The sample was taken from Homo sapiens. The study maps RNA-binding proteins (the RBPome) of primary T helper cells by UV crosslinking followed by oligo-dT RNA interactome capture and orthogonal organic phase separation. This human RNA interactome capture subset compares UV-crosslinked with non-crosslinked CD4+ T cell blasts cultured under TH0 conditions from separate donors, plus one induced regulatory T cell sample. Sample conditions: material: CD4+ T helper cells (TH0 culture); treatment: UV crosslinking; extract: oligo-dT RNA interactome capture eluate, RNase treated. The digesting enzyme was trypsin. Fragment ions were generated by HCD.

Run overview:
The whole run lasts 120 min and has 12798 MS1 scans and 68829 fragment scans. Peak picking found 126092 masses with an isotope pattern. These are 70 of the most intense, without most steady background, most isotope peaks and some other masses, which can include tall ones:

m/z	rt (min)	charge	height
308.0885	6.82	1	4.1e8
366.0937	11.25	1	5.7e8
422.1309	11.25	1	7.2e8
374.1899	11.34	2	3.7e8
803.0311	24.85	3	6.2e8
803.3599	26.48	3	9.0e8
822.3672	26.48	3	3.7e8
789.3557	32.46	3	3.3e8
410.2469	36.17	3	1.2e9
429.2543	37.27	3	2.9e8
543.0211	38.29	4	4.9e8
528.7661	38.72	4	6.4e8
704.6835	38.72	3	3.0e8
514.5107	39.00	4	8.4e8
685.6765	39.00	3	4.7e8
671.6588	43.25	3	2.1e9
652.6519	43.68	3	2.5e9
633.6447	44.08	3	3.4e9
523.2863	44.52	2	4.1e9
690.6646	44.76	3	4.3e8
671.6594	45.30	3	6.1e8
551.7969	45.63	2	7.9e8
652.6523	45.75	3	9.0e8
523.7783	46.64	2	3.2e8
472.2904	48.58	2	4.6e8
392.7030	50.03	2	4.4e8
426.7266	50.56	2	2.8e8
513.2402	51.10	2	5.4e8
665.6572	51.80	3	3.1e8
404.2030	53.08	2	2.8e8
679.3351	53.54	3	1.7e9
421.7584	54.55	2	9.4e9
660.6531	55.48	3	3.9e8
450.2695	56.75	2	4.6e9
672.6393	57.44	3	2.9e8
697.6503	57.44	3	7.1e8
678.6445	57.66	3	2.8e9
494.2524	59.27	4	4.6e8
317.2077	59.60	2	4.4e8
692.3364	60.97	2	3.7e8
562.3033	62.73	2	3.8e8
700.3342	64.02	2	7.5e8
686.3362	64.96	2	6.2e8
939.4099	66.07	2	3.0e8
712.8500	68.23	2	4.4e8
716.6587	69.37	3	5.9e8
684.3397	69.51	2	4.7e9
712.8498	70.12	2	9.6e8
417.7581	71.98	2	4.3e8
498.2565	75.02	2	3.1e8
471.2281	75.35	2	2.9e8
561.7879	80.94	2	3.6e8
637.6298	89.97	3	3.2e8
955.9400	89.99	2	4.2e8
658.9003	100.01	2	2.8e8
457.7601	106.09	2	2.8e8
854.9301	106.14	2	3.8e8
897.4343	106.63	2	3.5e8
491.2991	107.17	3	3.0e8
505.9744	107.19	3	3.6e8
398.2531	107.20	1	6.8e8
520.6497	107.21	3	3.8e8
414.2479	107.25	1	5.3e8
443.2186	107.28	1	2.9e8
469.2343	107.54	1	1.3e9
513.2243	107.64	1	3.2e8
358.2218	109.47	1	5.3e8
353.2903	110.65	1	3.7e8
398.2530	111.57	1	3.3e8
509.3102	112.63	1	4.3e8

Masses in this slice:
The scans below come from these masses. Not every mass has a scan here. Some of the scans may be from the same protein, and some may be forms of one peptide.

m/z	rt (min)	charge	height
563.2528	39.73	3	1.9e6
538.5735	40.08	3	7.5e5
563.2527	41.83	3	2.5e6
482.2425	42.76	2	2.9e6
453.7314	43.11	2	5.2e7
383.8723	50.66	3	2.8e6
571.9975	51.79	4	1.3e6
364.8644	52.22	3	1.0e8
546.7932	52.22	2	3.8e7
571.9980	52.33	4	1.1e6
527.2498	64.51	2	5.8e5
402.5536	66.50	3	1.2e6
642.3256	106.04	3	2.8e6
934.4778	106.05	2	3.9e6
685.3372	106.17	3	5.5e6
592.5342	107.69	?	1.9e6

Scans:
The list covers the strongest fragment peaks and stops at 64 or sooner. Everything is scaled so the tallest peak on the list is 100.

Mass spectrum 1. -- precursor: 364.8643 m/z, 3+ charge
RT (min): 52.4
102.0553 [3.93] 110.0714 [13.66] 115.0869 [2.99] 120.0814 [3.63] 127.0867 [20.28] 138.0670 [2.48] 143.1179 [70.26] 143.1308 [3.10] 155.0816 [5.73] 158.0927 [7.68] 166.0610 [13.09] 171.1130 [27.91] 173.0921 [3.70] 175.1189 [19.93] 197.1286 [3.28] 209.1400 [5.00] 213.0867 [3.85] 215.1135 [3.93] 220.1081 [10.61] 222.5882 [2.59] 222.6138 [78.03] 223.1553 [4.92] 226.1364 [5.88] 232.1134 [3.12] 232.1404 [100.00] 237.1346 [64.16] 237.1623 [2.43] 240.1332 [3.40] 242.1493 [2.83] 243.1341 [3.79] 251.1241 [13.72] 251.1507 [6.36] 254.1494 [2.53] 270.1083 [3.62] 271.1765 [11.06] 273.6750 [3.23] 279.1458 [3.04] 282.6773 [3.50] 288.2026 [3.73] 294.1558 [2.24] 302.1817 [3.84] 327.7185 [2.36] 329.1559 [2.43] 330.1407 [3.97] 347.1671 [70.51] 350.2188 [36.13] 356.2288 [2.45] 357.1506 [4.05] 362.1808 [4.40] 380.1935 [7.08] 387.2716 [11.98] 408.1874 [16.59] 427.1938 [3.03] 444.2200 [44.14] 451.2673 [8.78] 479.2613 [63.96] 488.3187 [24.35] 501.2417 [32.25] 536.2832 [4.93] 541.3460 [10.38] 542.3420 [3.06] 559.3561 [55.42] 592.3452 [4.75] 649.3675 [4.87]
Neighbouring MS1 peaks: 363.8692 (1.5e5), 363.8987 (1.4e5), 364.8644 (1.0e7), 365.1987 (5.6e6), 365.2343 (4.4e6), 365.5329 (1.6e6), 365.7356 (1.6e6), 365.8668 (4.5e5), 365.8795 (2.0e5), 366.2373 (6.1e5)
Sequence: VHIEIGPDGR
ID confidence: 0.99
Ion assignments:
232.1404: y2
222.6138: y4++
347.1671: y3
143.1179: int. IG-CO
237.1346: b2
479.2613: b4
444.2200: y4
350.2188: b3
501.2417: y5
171.1130: int. IG
127.0867: int. GP-CO
175.1189: y1
251.1241: y5++
110.0714: immonium H
451.2673: a4
158.0927: y1-NH3
380.1935: int. HIE
251.1507: int. HI
155.0816: int. GP
209.1400: a2
223.1553: int. HI-CO
649.3675: b6
592.3452: b5
362.1808: int. HIE-H2O
330.1407: y3-NH3
102.0553: immonium E
215.1135: y2-NH3
213.0867: int. PD
243.1341: int. IE
270.1083: int. GPD
240.1332: b4++
427.1938: y4-NH3
329.1559: y3-H2O

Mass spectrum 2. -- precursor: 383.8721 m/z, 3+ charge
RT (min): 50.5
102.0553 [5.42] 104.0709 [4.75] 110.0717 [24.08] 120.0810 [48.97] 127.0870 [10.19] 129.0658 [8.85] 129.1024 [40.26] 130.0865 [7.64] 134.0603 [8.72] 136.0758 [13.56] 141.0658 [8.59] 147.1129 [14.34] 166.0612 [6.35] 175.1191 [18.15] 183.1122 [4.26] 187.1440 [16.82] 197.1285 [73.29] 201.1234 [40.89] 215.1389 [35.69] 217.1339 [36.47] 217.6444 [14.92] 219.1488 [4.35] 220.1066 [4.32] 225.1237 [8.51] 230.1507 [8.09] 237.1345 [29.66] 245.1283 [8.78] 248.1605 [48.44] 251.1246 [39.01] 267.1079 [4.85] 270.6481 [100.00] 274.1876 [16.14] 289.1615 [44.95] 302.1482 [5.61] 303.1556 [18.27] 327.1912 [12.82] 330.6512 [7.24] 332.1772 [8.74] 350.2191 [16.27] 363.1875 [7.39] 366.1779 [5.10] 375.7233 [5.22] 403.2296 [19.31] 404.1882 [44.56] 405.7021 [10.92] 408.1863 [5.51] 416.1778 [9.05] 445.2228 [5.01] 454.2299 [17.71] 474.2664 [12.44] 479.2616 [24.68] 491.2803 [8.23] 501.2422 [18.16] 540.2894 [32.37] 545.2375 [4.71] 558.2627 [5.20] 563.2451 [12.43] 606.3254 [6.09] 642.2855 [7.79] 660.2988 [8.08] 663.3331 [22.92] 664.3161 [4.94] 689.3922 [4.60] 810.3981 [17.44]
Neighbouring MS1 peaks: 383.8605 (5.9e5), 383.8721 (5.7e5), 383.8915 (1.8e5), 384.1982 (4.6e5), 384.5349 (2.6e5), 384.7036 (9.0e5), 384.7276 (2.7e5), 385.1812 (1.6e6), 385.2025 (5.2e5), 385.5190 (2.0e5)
Sequence: no peptide assigned

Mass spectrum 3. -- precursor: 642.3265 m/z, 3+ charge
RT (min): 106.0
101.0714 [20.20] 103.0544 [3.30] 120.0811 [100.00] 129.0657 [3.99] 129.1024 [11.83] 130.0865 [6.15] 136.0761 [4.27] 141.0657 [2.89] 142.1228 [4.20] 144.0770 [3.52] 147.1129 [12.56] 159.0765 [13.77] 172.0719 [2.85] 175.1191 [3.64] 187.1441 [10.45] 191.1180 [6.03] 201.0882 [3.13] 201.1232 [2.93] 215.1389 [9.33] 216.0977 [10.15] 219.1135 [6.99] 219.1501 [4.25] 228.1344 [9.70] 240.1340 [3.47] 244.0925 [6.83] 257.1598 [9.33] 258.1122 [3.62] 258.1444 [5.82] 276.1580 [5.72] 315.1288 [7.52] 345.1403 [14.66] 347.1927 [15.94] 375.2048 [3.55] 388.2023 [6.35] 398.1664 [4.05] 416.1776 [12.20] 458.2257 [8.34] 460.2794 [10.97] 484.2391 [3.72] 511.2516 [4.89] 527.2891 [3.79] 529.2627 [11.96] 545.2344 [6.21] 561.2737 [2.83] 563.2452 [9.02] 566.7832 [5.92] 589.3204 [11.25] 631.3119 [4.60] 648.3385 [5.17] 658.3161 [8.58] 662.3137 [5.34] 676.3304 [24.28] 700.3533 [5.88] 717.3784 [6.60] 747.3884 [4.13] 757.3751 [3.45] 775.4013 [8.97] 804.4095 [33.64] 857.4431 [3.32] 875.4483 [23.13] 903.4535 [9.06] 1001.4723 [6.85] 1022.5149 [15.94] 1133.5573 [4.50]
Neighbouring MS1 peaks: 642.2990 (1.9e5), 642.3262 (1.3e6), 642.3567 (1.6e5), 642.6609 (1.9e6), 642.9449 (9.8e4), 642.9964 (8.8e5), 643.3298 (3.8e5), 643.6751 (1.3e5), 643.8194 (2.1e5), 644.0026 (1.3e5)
Sequence: ITGE[+57.0215]AFVQFASQELAEK
ID confidence: 0.70
Ion assignments:
120.0811: immonium F
804.4095: y7
676.3304: b6
875.4483: y8
101.0714: immonium Q
347.1927: y3
1022.5149: y9
345.1403: int. TGE[+57.0215]
159.0765: int. TG
147.1129: y1
416.1776: int. TGE[+57.0215]A
529.2627: b5
129.1024: y1-H2O
589.3204: y5
460.2794: y4
187.1441: a2
216.0977: int. SQ
228.1344: int. VQ
215.1389: b2
903.4535: b8
775.4013: b7
658.3161: b6-H2O
458.2257: b4
315.1288: int. GE[+57.0215]A
219.1135: int. AF
244.0925: int. GE[+57.0215]
717.3784: y6
130.0865: y1-NH3
191.1180: int. AF-CO
566.7832: y10-H2O++
700.3533: y6-NH3
258.1444: y2-H2O
276.1580: y2
648.3385: a6
511.2516: b5-H2O
1133.5573: y10-NH3
375.2048: int. FVQ
857.4431: y8-H2O
201.0882: int. AE
141.0657: int. TG-H2O

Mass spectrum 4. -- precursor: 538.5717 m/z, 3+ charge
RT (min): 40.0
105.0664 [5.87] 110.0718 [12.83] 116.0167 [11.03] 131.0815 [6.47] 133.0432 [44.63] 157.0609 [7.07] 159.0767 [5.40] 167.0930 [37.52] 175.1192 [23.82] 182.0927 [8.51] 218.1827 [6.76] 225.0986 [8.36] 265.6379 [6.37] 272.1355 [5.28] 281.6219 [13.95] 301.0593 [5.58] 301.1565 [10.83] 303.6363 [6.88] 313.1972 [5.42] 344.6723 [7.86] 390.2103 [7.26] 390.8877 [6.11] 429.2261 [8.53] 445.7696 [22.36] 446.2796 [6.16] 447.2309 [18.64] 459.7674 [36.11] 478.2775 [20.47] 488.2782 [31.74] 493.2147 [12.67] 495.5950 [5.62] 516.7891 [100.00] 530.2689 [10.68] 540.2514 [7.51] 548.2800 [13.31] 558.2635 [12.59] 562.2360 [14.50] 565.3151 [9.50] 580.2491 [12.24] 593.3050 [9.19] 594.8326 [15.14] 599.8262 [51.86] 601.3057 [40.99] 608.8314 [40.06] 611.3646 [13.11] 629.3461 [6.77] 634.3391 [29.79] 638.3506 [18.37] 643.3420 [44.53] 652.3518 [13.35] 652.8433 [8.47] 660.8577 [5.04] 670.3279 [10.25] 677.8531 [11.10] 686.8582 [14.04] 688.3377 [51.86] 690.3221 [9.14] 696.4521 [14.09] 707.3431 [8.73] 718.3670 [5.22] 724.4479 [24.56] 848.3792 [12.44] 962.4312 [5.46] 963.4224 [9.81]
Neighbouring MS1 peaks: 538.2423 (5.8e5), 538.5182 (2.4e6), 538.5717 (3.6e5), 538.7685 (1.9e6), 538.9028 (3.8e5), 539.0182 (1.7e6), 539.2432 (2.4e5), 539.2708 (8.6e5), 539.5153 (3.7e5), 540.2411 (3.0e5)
Sequence: HSGPNSADSAN[-17.0265]DGFVR
ID confidence: 0.30
Ion assignments:
175.1192: y1
478.2775: y4
562.2360: b6-H2O
281.6219: b6-H2O++
110.0718: immonium H
493.2147: b5
580.2491: b6
963.4224: y9
593.3050: y5
690.3221: y6
225.0986: b2

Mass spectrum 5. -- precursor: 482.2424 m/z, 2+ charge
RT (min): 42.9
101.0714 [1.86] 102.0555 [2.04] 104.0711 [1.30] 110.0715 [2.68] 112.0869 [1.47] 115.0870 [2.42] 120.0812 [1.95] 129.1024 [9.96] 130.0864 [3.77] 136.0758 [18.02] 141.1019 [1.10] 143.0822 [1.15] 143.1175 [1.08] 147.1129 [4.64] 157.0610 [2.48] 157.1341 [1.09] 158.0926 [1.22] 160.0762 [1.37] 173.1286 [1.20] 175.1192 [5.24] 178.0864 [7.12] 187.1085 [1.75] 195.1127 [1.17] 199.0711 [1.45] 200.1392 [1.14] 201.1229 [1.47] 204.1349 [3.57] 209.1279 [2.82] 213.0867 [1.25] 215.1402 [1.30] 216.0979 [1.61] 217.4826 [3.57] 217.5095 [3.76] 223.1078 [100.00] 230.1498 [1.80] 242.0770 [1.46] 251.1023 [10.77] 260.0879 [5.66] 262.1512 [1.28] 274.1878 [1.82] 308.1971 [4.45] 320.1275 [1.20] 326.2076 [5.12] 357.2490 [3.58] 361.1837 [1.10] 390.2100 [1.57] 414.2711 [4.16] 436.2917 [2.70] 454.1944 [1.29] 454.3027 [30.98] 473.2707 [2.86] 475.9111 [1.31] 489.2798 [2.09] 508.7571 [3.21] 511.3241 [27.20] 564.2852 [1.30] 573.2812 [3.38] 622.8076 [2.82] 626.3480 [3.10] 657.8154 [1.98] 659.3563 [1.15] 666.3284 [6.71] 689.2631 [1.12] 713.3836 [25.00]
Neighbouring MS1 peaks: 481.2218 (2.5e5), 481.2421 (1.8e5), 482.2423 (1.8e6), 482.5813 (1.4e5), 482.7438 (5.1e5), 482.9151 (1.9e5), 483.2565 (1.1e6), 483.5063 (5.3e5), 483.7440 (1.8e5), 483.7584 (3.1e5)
Sequence: SYSD[+57.0215]PPLK
ID confidence: 0.75
Ion assignments:
223.1078: a2
454.3027: y4
713.3836: y6
136.0758: immonium Y
251.1023: b2
129.1024: y1-H2O
260.0879: int. SD[+57.0215]
147.1129: y1
308.1971: int. PPL
130.0864: y1-NH3
357.2490: y3
626.3480: y5
436.2917: y4-H2O
242.0770: int. SD[+57.0215]-H2O
454.1944: int. SD[+57.0215]PP
320.1275: b3-H2O
195.1127: int. PP

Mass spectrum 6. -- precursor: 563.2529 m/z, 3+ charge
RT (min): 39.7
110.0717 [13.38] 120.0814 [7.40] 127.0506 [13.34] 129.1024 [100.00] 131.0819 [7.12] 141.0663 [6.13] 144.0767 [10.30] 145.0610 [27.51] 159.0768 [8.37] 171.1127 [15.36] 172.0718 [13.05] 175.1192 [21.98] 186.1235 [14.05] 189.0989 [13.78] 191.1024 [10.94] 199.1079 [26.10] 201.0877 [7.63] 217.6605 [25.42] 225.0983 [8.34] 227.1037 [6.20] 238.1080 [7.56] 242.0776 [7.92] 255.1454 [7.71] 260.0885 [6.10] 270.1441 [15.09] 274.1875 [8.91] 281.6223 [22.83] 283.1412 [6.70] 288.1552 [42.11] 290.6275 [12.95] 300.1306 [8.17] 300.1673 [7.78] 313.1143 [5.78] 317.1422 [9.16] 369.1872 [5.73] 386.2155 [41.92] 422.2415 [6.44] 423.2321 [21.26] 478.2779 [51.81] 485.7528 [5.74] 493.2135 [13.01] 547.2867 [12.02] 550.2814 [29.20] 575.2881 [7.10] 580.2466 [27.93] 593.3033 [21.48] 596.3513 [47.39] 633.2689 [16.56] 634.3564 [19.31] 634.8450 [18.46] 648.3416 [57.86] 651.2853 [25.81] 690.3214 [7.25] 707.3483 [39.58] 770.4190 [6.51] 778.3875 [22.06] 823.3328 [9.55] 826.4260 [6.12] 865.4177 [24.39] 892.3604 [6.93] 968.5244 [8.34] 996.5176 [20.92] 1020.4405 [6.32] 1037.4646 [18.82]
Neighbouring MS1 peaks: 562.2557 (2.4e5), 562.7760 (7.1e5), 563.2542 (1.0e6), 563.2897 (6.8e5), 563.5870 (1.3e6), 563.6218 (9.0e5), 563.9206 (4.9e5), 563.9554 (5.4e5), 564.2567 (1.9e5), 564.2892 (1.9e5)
Sequence: HSGPNSAD[+57.0215]SANDGFVR
ID confidence: 0.90
Ion assignments:
478.2779: y4
707.3483: y6
580.2466: b6
145.0610: int. SG
651.2853: b7
865.4177: y8
281.6223: b6-H2O++
778.3875: y7
175.1192: y1
593.3033: y5
1037.4646: y9
633.2689: b7-H2O
110.0717: immonium H
127.0506: int. SG-H2O
493.2135: b5
290.6275: b6++
823.3328: b8
317.1422: b7-H2O++
274.1875: y2
159.0768: int. SA
225.0983: b2
242.0776: int. D[+57.0215]S-H2O
238.1080: b5-H2O++
120.0814: immonium F
690.3214: y6-NH3
131.0819: int. SA-CO
575.2881: y5-H2O
892.3604: b9-H2O
1020.4405: y9-NH3
141.0663: int. SA-H2O
260.0885: int. D[+57.0215]S

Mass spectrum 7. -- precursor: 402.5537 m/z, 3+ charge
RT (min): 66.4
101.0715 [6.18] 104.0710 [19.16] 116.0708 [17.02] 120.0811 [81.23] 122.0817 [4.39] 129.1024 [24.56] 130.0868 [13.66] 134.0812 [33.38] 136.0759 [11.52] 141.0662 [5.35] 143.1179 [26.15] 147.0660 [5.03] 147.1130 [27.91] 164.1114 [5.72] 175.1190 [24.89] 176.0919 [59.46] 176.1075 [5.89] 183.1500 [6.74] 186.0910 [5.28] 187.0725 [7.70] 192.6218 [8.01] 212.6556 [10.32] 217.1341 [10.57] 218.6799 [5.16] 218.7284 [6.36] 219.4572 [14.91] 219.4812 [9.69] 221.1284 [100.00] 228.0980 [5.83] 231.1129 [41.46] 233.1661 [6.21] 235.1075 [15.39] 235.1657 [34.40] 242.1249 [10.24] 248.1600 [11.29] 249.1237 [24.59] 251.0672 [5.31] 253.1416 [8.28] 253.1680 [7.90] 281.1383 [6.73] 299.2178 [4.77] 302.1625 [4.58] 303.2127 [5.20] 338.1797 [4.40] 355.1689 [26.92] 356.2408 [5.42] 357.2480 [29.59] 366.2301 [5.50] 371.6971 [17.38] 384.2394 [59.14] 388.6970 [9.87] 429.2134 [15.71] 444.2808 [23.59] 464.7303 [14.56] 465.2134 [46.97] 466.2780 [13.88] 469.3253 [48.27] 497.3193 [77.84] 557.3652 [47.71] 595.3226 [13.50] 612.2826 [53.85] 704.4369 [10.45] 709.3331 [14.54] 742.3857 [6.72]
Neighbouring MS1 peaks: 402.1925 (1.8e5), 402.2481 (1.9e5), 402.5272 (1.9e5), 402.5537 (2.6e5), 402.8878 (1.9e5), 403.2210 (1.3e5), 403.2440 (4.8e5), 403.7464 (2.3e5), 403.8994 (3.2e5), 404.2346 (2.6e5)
Sequence: [+57.0215]-LRGLPFGC[+57.0215]TK
ID confidence: 0.75
Ion assignments:
120.0811: immonium F
497.3193: b4
384.2394: b3
612.2826: y5
469.3253: a4
465.2134: y4
147.1130: y1
355.1689: y6++
143.1179: a1
129.1024: y1-H2O
116.0708: y2-NH3++
709.3331: y6
130.0868: y1-NH3
248.1600: y2
192.6218: b3++
164.1114: b2++
366.2301: b3-H2O
356.2408: a3
299.2178: a2

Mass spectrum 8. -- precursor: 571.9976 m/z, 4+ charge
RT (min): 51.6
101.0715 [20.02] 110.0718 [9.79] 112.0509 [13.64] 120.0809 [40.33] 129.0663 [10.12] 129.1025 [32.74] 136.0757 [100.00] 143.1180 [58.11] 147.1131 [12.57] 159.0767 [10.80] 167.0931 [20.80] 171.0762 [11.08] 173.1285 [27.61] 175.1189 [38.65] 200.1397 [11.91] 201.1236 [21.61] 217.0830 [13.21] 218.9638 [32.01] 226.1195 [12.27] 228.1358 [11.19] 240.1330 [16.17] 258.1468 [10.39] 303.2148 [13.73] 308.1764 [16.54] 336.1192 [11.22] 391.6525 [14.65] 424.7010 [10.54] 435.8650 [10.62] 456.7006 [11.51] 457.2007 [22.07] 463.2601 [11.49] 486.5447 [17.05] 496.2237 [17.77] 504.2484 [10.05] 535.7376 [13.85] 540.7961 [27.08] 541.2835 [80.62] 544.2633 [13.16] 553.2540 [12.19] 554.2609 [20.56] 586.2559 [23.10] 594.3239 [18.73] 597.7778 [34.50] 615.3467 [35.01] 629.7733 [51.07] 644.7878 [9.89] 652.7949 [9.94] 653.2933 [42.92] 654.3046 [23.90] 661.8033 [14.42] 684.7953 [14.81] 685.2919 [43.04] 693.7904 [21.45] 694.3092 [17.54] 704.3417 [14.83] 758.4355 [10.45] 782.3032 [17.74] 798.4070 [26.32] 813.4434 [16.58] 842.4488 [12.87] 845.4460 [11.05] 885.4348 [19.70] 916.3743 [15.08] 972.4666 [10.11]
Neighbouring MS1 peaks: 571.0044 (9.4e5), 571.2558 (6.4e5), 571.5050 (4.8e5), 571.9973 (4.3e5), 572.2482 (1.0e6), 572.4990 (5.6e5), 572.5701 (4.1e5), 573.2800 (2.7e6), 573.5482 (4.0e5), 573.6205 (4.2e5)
Sequence: YGDSEFTVQSTTGHC[+57.0215]VH[+57.0215]M[+15.9949]R
ID confidence: 0.20
Competing matches: YGDSEFTVQSTTGH[+57.0215]C[+57.0215]VHM[+15.9949]R (0.20)
Too few site-determining ions to place the modification firmly.
Ion assignments, assuming the first:
136.0757: immonium Y
629.7733: y10++
685.2919: y11-NH3++
120.0809: immonium F
175.1189: y1
597.7778: y10-CH4SO++
586.2559: y9++
554.2609: y9-CH4SO++
101.0715: immonium Q
782.3032: b7-H2O
684.7953: y11-H2O++
535.7376: y8++
456.7006: y6++
336.1192: b3
424.7010: y6-CH4SO++
110.0718: immonium H

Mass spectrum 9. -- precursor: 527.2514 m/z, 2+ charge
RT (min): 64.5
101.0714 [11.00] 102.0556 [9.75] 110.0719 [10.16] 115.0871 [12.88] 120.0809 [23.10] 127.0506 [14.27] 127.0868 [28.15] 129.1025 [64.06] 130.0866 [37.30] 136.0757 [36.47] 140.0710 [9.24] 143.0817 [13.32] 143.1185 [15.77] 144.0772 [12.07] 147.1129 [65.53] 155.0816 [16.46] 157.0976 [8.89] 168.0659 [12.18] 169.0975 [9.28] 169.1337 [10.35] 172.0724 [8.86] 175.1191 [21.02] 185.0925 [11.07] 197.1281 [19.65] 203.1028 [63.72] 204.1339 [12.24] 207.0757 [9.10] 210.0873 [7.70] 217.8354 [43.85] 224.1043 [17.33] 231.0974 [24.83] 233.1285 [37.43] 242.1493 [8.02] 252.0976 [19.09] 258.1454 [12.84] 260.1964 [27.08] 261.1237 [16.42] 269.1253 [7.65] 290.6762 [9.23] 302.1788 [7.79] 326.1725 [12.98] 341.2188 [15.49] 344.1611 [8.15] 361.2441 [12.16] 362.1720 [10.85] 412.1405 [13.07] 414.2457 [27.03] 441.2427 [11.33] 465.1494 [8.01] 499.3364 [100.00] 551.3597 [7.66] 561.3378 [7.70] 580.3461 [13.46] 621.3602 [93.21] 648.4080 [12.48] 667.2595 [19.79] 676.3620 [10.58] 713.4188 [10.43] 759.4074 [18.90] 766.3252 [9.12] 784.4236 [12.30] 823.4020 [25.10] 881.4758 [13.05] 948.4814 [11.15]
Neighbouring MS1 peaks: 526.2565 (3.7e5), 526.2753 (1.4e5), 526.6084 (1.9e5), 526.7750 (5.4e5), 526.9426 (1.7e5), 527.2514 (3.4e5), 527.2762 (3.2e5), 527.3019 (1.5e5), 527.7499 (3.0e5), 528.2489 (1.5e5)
Sequence: TEM[+15.9949]DW[+15.9949]VLK
ID confidence: 0.75
Ion assignments:
147.1129: y1
129.1025: y1-H2O
203.1028: a2
130.0866: y1-NH3
260.1964: y2
823.4020: y6
231.0974: b2
759.4074: y6-CH4SO
676.3620: y5
102.0556: immonium E
561.3378: y4

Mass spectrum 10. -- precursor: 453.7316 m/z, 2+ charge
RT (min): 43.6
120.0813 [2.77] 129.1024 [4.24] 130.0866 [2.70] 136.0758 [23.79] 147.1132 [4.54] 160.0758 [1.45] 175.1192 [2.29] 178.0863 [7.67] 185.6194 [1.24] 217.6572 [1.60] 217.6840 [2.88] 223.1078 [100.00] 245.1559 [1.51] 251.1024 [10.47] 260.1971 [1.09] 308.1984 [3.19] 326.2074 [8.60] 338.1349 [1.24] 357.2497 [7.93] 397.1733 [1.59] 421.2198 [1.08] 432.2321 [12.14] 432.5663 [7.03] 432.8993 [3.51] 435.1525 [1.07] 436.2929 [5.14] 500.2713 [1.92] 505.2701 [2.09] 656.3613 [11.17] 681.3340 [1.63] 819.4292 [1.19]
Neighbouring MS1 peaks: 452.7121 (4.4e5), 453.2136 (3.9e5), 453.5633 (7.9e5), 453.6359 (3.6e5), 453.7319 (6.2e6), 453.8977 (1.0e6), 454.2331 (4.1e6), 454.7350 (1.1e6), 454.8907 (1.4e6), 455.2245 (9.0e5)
Sequence: SYSDPPLK
ID confidence: 0.99
Ion assignments:
223.1078: a2
136.0758: immonium Y
656.3613: y6
251.1024: b2
357.2497: y3
436.2929: y4-H2O
147.1132: y1
129.1024: y1-H2O
308.1984: int. PPL
130.0866: y1-NH3
397.1733: int. SDPP
338.1349: b3
819.4292: y7
260.1971: y2
435.1525: b4-H2O

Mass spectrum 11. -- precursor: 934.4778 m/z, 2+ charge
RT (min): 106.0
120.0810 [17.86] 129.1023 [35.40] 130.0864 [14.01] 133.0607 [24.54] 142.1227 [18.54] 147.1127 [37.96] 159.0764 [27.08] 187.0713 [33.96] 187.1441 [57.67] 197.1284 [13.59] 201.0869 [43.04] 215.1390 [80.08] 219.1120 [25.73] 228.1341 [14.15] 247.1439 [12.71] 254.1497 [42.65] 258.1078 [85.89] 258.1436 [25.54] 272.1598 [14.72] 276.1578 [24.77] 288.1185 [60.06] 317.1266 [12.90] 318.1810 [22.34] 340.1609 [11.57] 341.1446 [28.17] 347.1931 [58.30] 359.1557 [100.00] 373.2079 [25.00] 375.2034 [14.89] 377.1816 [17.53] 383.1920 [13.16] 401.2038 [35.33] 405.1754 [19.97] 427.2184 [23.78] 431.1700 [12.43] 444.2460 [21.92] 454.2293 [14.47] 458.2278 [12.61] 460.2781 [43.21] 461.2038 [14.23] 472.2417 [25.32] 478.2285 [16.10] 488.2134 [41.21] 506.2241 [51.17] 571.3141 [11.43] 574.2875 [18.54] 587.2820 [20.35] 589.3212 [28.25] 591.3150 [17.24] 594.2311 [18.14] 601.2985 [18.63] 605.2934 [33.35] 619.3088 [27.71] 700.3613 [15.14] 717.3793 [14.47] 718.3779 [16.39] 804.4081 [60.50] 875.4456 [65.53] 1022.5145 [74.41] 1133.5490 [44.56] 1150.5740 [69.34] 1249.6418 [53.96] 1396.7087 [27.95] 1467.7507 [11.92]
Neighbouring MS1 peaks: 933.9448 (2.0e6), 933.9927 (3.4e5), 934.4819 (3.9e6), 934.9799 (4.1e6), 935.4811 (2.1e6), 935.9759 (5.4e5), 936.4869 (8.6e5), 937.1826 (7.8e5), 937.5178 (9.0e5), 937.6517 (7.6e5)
Sequence: ITGEAFVQFASQELAEK
ID confidence: 0.99
Ion assignments:
359.1557: int. TGEA
258.1078: int. QE
215.1390: b2
1022.5145: y9
1150.5740: y10
875.4456: y8
804.4081: y7
288.1185: int. TGE
347.1931: y3
187.1441: a2
1249.6418: y11
460.2781: y4
201.0869: int. EA
254.1497: b3-H2O
147.1127: y1
129.1023: y1-H2O
401.2038: b4
187.0713: int. GE
589.3212: y5
1396.7087: y12
619.3088: b6
159.0764: int. TG
219.1120: int. AF
258.1436: y2-H2O
472.2417: b5
373.2079: a4
276.1578: y2
318.1810: int. AFV
444.2460: a5
405.1754: int. GEAF
601.2985: b6-H2O
120.0810: immonium F
591.3150: a6
718.3779: b7
700.3613: b7-H2O
375.2034: int. FVQ
272.1598: b3
454.2293: b5-H2O
717.3793: y6
228.1341: int. VQ
130.0864: y1-NH3
197.1284: b2-H2O
383.1920: b4-H2O
247.1439: int. FV
458.2278: int. SQEL
1467.7507: y13
571.3141: y5-H2O

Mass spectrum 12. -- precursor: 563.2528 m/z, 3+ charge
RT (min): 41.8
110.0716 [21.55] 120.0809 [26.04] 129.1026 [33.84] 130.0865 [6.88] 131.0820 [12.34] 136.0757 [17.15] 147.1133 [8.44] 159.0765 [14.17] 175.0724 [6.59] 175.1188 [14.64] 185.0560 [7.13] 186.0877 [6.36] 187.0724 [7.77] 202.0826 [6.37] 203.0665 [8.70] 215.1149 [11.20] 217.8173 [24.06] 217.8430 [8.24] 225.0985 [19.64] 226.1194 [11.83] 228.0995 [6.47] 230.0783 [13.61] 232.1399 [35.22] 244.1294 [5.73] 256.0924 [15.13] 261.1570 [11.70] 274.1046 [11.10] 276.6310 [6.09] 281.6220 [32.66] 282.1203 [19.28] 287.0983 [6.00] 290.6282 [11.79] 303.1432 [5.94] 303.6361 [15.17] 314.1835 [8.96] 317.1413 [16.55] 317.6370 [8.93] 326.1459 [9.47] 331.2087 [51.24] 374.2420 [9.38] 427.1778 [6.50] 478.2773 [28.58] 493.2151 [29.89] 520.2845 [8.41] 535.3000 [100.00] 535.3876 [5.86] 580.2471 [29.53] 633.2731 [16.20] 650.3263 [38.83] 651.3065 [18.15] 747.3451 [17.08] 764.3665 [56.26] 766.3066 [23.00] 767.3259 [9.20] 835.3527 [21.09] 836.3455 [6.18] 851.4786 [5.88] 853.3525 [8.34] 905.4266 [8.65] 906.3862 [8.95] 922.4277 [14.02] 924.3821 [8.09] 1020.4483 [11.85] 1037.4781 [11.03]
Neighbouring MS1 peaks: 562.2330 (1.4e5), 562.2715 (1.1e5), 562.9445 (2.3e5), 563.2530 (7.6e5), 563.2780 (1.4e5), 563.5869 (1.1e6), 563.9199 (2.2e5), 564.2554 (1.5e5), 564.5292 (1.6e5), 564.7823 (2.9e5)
Sequence: no reliable match

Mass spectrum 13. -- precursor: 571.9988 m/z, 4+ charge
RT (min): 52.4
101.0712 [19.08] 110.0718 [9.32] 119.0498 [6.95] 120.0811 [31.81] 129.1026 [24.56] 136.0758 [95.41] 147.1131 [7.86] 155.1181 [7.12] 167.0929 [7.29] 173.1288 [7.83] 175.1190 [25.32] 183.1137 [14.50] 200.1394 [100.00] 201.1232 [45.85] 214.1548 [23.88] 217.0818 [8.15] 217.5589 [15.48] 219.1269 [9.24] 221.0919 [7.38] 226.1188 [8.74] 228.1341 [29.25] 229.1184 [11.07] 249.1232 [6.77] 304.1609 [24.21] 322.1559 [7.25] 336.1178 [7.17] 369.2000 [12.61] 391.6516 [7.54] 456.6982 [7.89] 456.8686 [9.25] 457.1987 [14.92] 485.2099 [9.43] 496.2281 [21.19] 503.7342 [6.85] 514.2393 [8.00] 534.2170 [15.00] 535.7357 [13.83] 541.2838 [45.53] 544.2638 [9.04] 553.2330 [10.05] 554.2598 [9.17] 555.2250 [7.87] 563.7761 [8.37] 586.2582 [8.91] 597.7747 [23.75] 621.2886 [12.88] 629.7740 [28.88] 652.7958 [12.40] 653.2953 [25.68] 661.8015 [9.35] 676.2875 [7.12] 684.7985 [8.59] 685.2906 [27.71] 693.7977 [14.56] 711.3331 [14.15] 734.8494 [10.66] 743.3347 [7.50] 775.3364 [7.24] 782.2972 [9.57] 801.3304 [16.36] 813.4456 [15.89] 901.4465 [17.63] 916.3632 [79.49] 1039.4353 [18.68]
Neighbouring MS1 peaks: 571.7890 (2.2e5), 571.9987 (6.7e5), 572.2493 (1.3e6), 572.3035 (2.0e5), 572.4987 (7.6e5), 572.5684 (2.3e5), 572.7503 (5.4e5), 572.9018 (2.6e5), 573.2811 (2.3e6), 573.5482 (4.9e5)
Sequence: YGDSEFTVQSTTGHC[+57.0215]VH[+57.0215]M[+15.9949]R
ID confidence: 0.70
Ion assignments:
136.0758: immonium Y
120.0811: immonium F
629.7740: y10++
685.2906: y11-NH3++
175.1190: y1
597.7747: y10-CH4SO++
101.0712: immonium Q
693.7977: y11++
711.3331: y5-CH4SO
535.7357: y8++
782.2972: b7-H2O
485.2099: y7++
661.8015: y11-CH4SO++
110.0718: immonium H
554.2598: y9-CH4SO++
586.2582: y9++
684.7985: y11-H2O++
456.6982: y6++
743.3347: y12++
221.0919: b2
322.1559: y2
775.3364: y5
336.1178: b3
503.7342: y8-CH4SO++

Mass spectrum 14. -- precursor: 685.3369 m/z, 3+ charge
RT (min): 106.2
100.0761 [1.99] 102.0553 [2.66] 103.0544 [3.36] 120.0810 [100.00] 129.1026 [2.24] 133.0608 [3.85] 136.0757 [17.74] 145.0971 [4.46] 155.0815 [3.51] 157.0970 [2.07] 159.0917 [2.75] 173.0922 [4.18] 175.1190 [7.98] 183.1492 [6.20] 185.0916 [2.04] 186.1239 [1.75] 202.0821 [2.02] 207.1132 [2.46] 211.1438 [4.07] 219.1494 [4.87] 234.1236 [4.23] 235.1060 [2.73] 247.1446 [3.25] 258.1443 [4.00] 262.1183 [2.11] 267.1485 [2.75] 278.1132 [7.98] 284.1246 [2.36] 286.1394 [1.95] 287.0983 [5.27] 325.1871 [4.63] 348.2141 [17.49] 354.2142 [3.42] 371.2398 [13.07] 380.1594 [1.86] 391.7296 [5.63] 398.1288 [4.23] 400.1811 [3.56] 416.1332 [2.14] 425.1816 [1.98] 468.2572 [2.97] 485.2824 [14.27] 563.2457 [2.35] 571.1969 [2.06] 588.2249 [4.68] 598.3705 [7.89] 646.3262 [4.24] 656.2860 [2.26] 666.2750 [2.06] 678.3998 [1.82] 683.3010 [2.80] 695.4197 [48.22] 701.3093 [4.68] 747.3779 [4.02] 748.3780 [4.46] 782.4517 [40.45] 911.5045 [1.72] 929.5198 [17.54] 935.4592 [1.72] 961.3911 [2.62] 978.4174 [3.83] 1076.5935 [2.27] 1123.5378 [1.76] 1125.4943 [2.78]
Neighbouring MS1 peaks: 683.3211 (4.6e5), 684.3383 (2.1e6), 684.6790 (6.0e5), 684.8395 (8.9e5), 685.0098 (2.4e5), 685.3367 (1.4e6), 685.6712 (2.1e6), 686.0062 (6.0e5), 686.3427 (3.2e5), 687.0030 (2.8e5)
Sequence: ATEND[+57.0215]IYNFFSPLNPVR
ID confidence: 0.65
Competing matches: ATE[+57.0215]NDIYNFFSPLNPVR (0.05)
Too few site-determining ions to place the modification firmly.
Ion assignments, assuming the first:
120.0810: immonium F
695.4197: y6
782.4517: y7
136.0757: immonium Y
929.5198: y8
348.2141: y6++
485.2824: y4
371.2398: y3
175.1190: y1
278.1132: int. YN
598.3705: y5
183.1492: int. PL-CO
391.7296: y7++
287.0983: int. ND[+57.0215]
588.2249: b5
701.3093: b6
325.1871: int. PLN
145.0971: a2
234.1236: int. NF-CO
173.0922: b2
211.1438: int. PL
258.1443: int. D[+57.0215]I-CO
978.4174: b8
400.1811: int. ND[+57.0215]I
155.0815: b2-H2O
354.2142: y3-NH3
468.2572: y4-NH3
683.3010: b6-H2O
1125.4943: b9
235.1060: int. FS
102.0553: immonium E
961.3911: b8-NH3
207.1132: int. FS-CO
284.1246: b3-H2O
563.2457: int. ND[+57.0215]IY
1076.5935: y9
262.1183: int. NF
157.0970: int. SP-CO
571.1969: b5-NH3
185.0916: int. SP
425.1816: int. YNF
286.1394: int. D[+57.0215]I
678.3998: y6-NH3
186.1239: y3++
911.5045: y8-H2O

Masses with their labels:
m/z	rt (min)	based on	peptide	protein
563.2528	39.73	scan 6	HSGPNSAD[+57.0215]SANDGFVR	HNRNPF
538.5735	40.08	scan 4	HSGPNSADSAN[-17.0265]DGFVR (only a guess)	HNRNPF, if the peptide is right
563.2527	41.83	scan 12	no label	-
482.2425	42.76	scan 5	SYSD[+57.0215]PPLK (uncertain)	HNRNPF, if the peptide is right
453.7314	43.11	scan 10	SYSDPPLK	HNRNPF
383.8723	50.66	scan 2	no label	-
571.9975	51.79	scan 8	YGDSEFTVQSTTGHC[+57.0215]VH[+57.0215]M[+15.9949]R (only a guess)	HNRNPF, if the peptide is right
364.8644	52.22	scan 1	VHIEIGPDGR	HNRNPF (or a close relative)
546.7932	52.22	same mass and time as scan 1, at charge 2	VHIEIGPDGR	HNRNPF (or a close relative)
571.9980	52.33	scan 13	YGDSEFTVQSTTGHC[+57.0215]VH[+57.0215]M[+15.9949]R (uncertain)	HNRNPF, if the peptide is right
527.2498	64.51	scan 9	TEM[+15.9949]DW[+15.9949]VLK (uncertain)	HNRNPF, if the peptide is right
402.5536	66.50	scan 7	[+57.0215]-LRGLPFGC[+57.0215]TK (uncertain)	HNRNPF, if the peptide is right
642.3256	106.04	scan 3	ITGE[+57.0215]AFVQFASQELAEK (uncertain)	HNRNPF, if the peptide is right
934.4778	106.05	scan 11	ITGEAFVQFASQELAEK	HNRNPF
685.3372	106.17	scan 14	ATEND[+57.0215]IYNFFSPLNPVR (uncertain)	HNRNPF (or a close relative), if the peptide is right
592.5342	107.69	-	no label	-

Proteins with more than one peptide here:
- Scans 1, 6, 10 and 11: 4 peptides of Heterogeneous nuclear ribonucleoprotein F (HNRNPF, P52597). These scans cover residues 99-114, 151-167, 193-200 and 317-326 of its 415 residues. 1 of the peptides could also come from a close relative. Scans 3, 4, 5, 7, 8, 9, 13 and 14 may belong here too.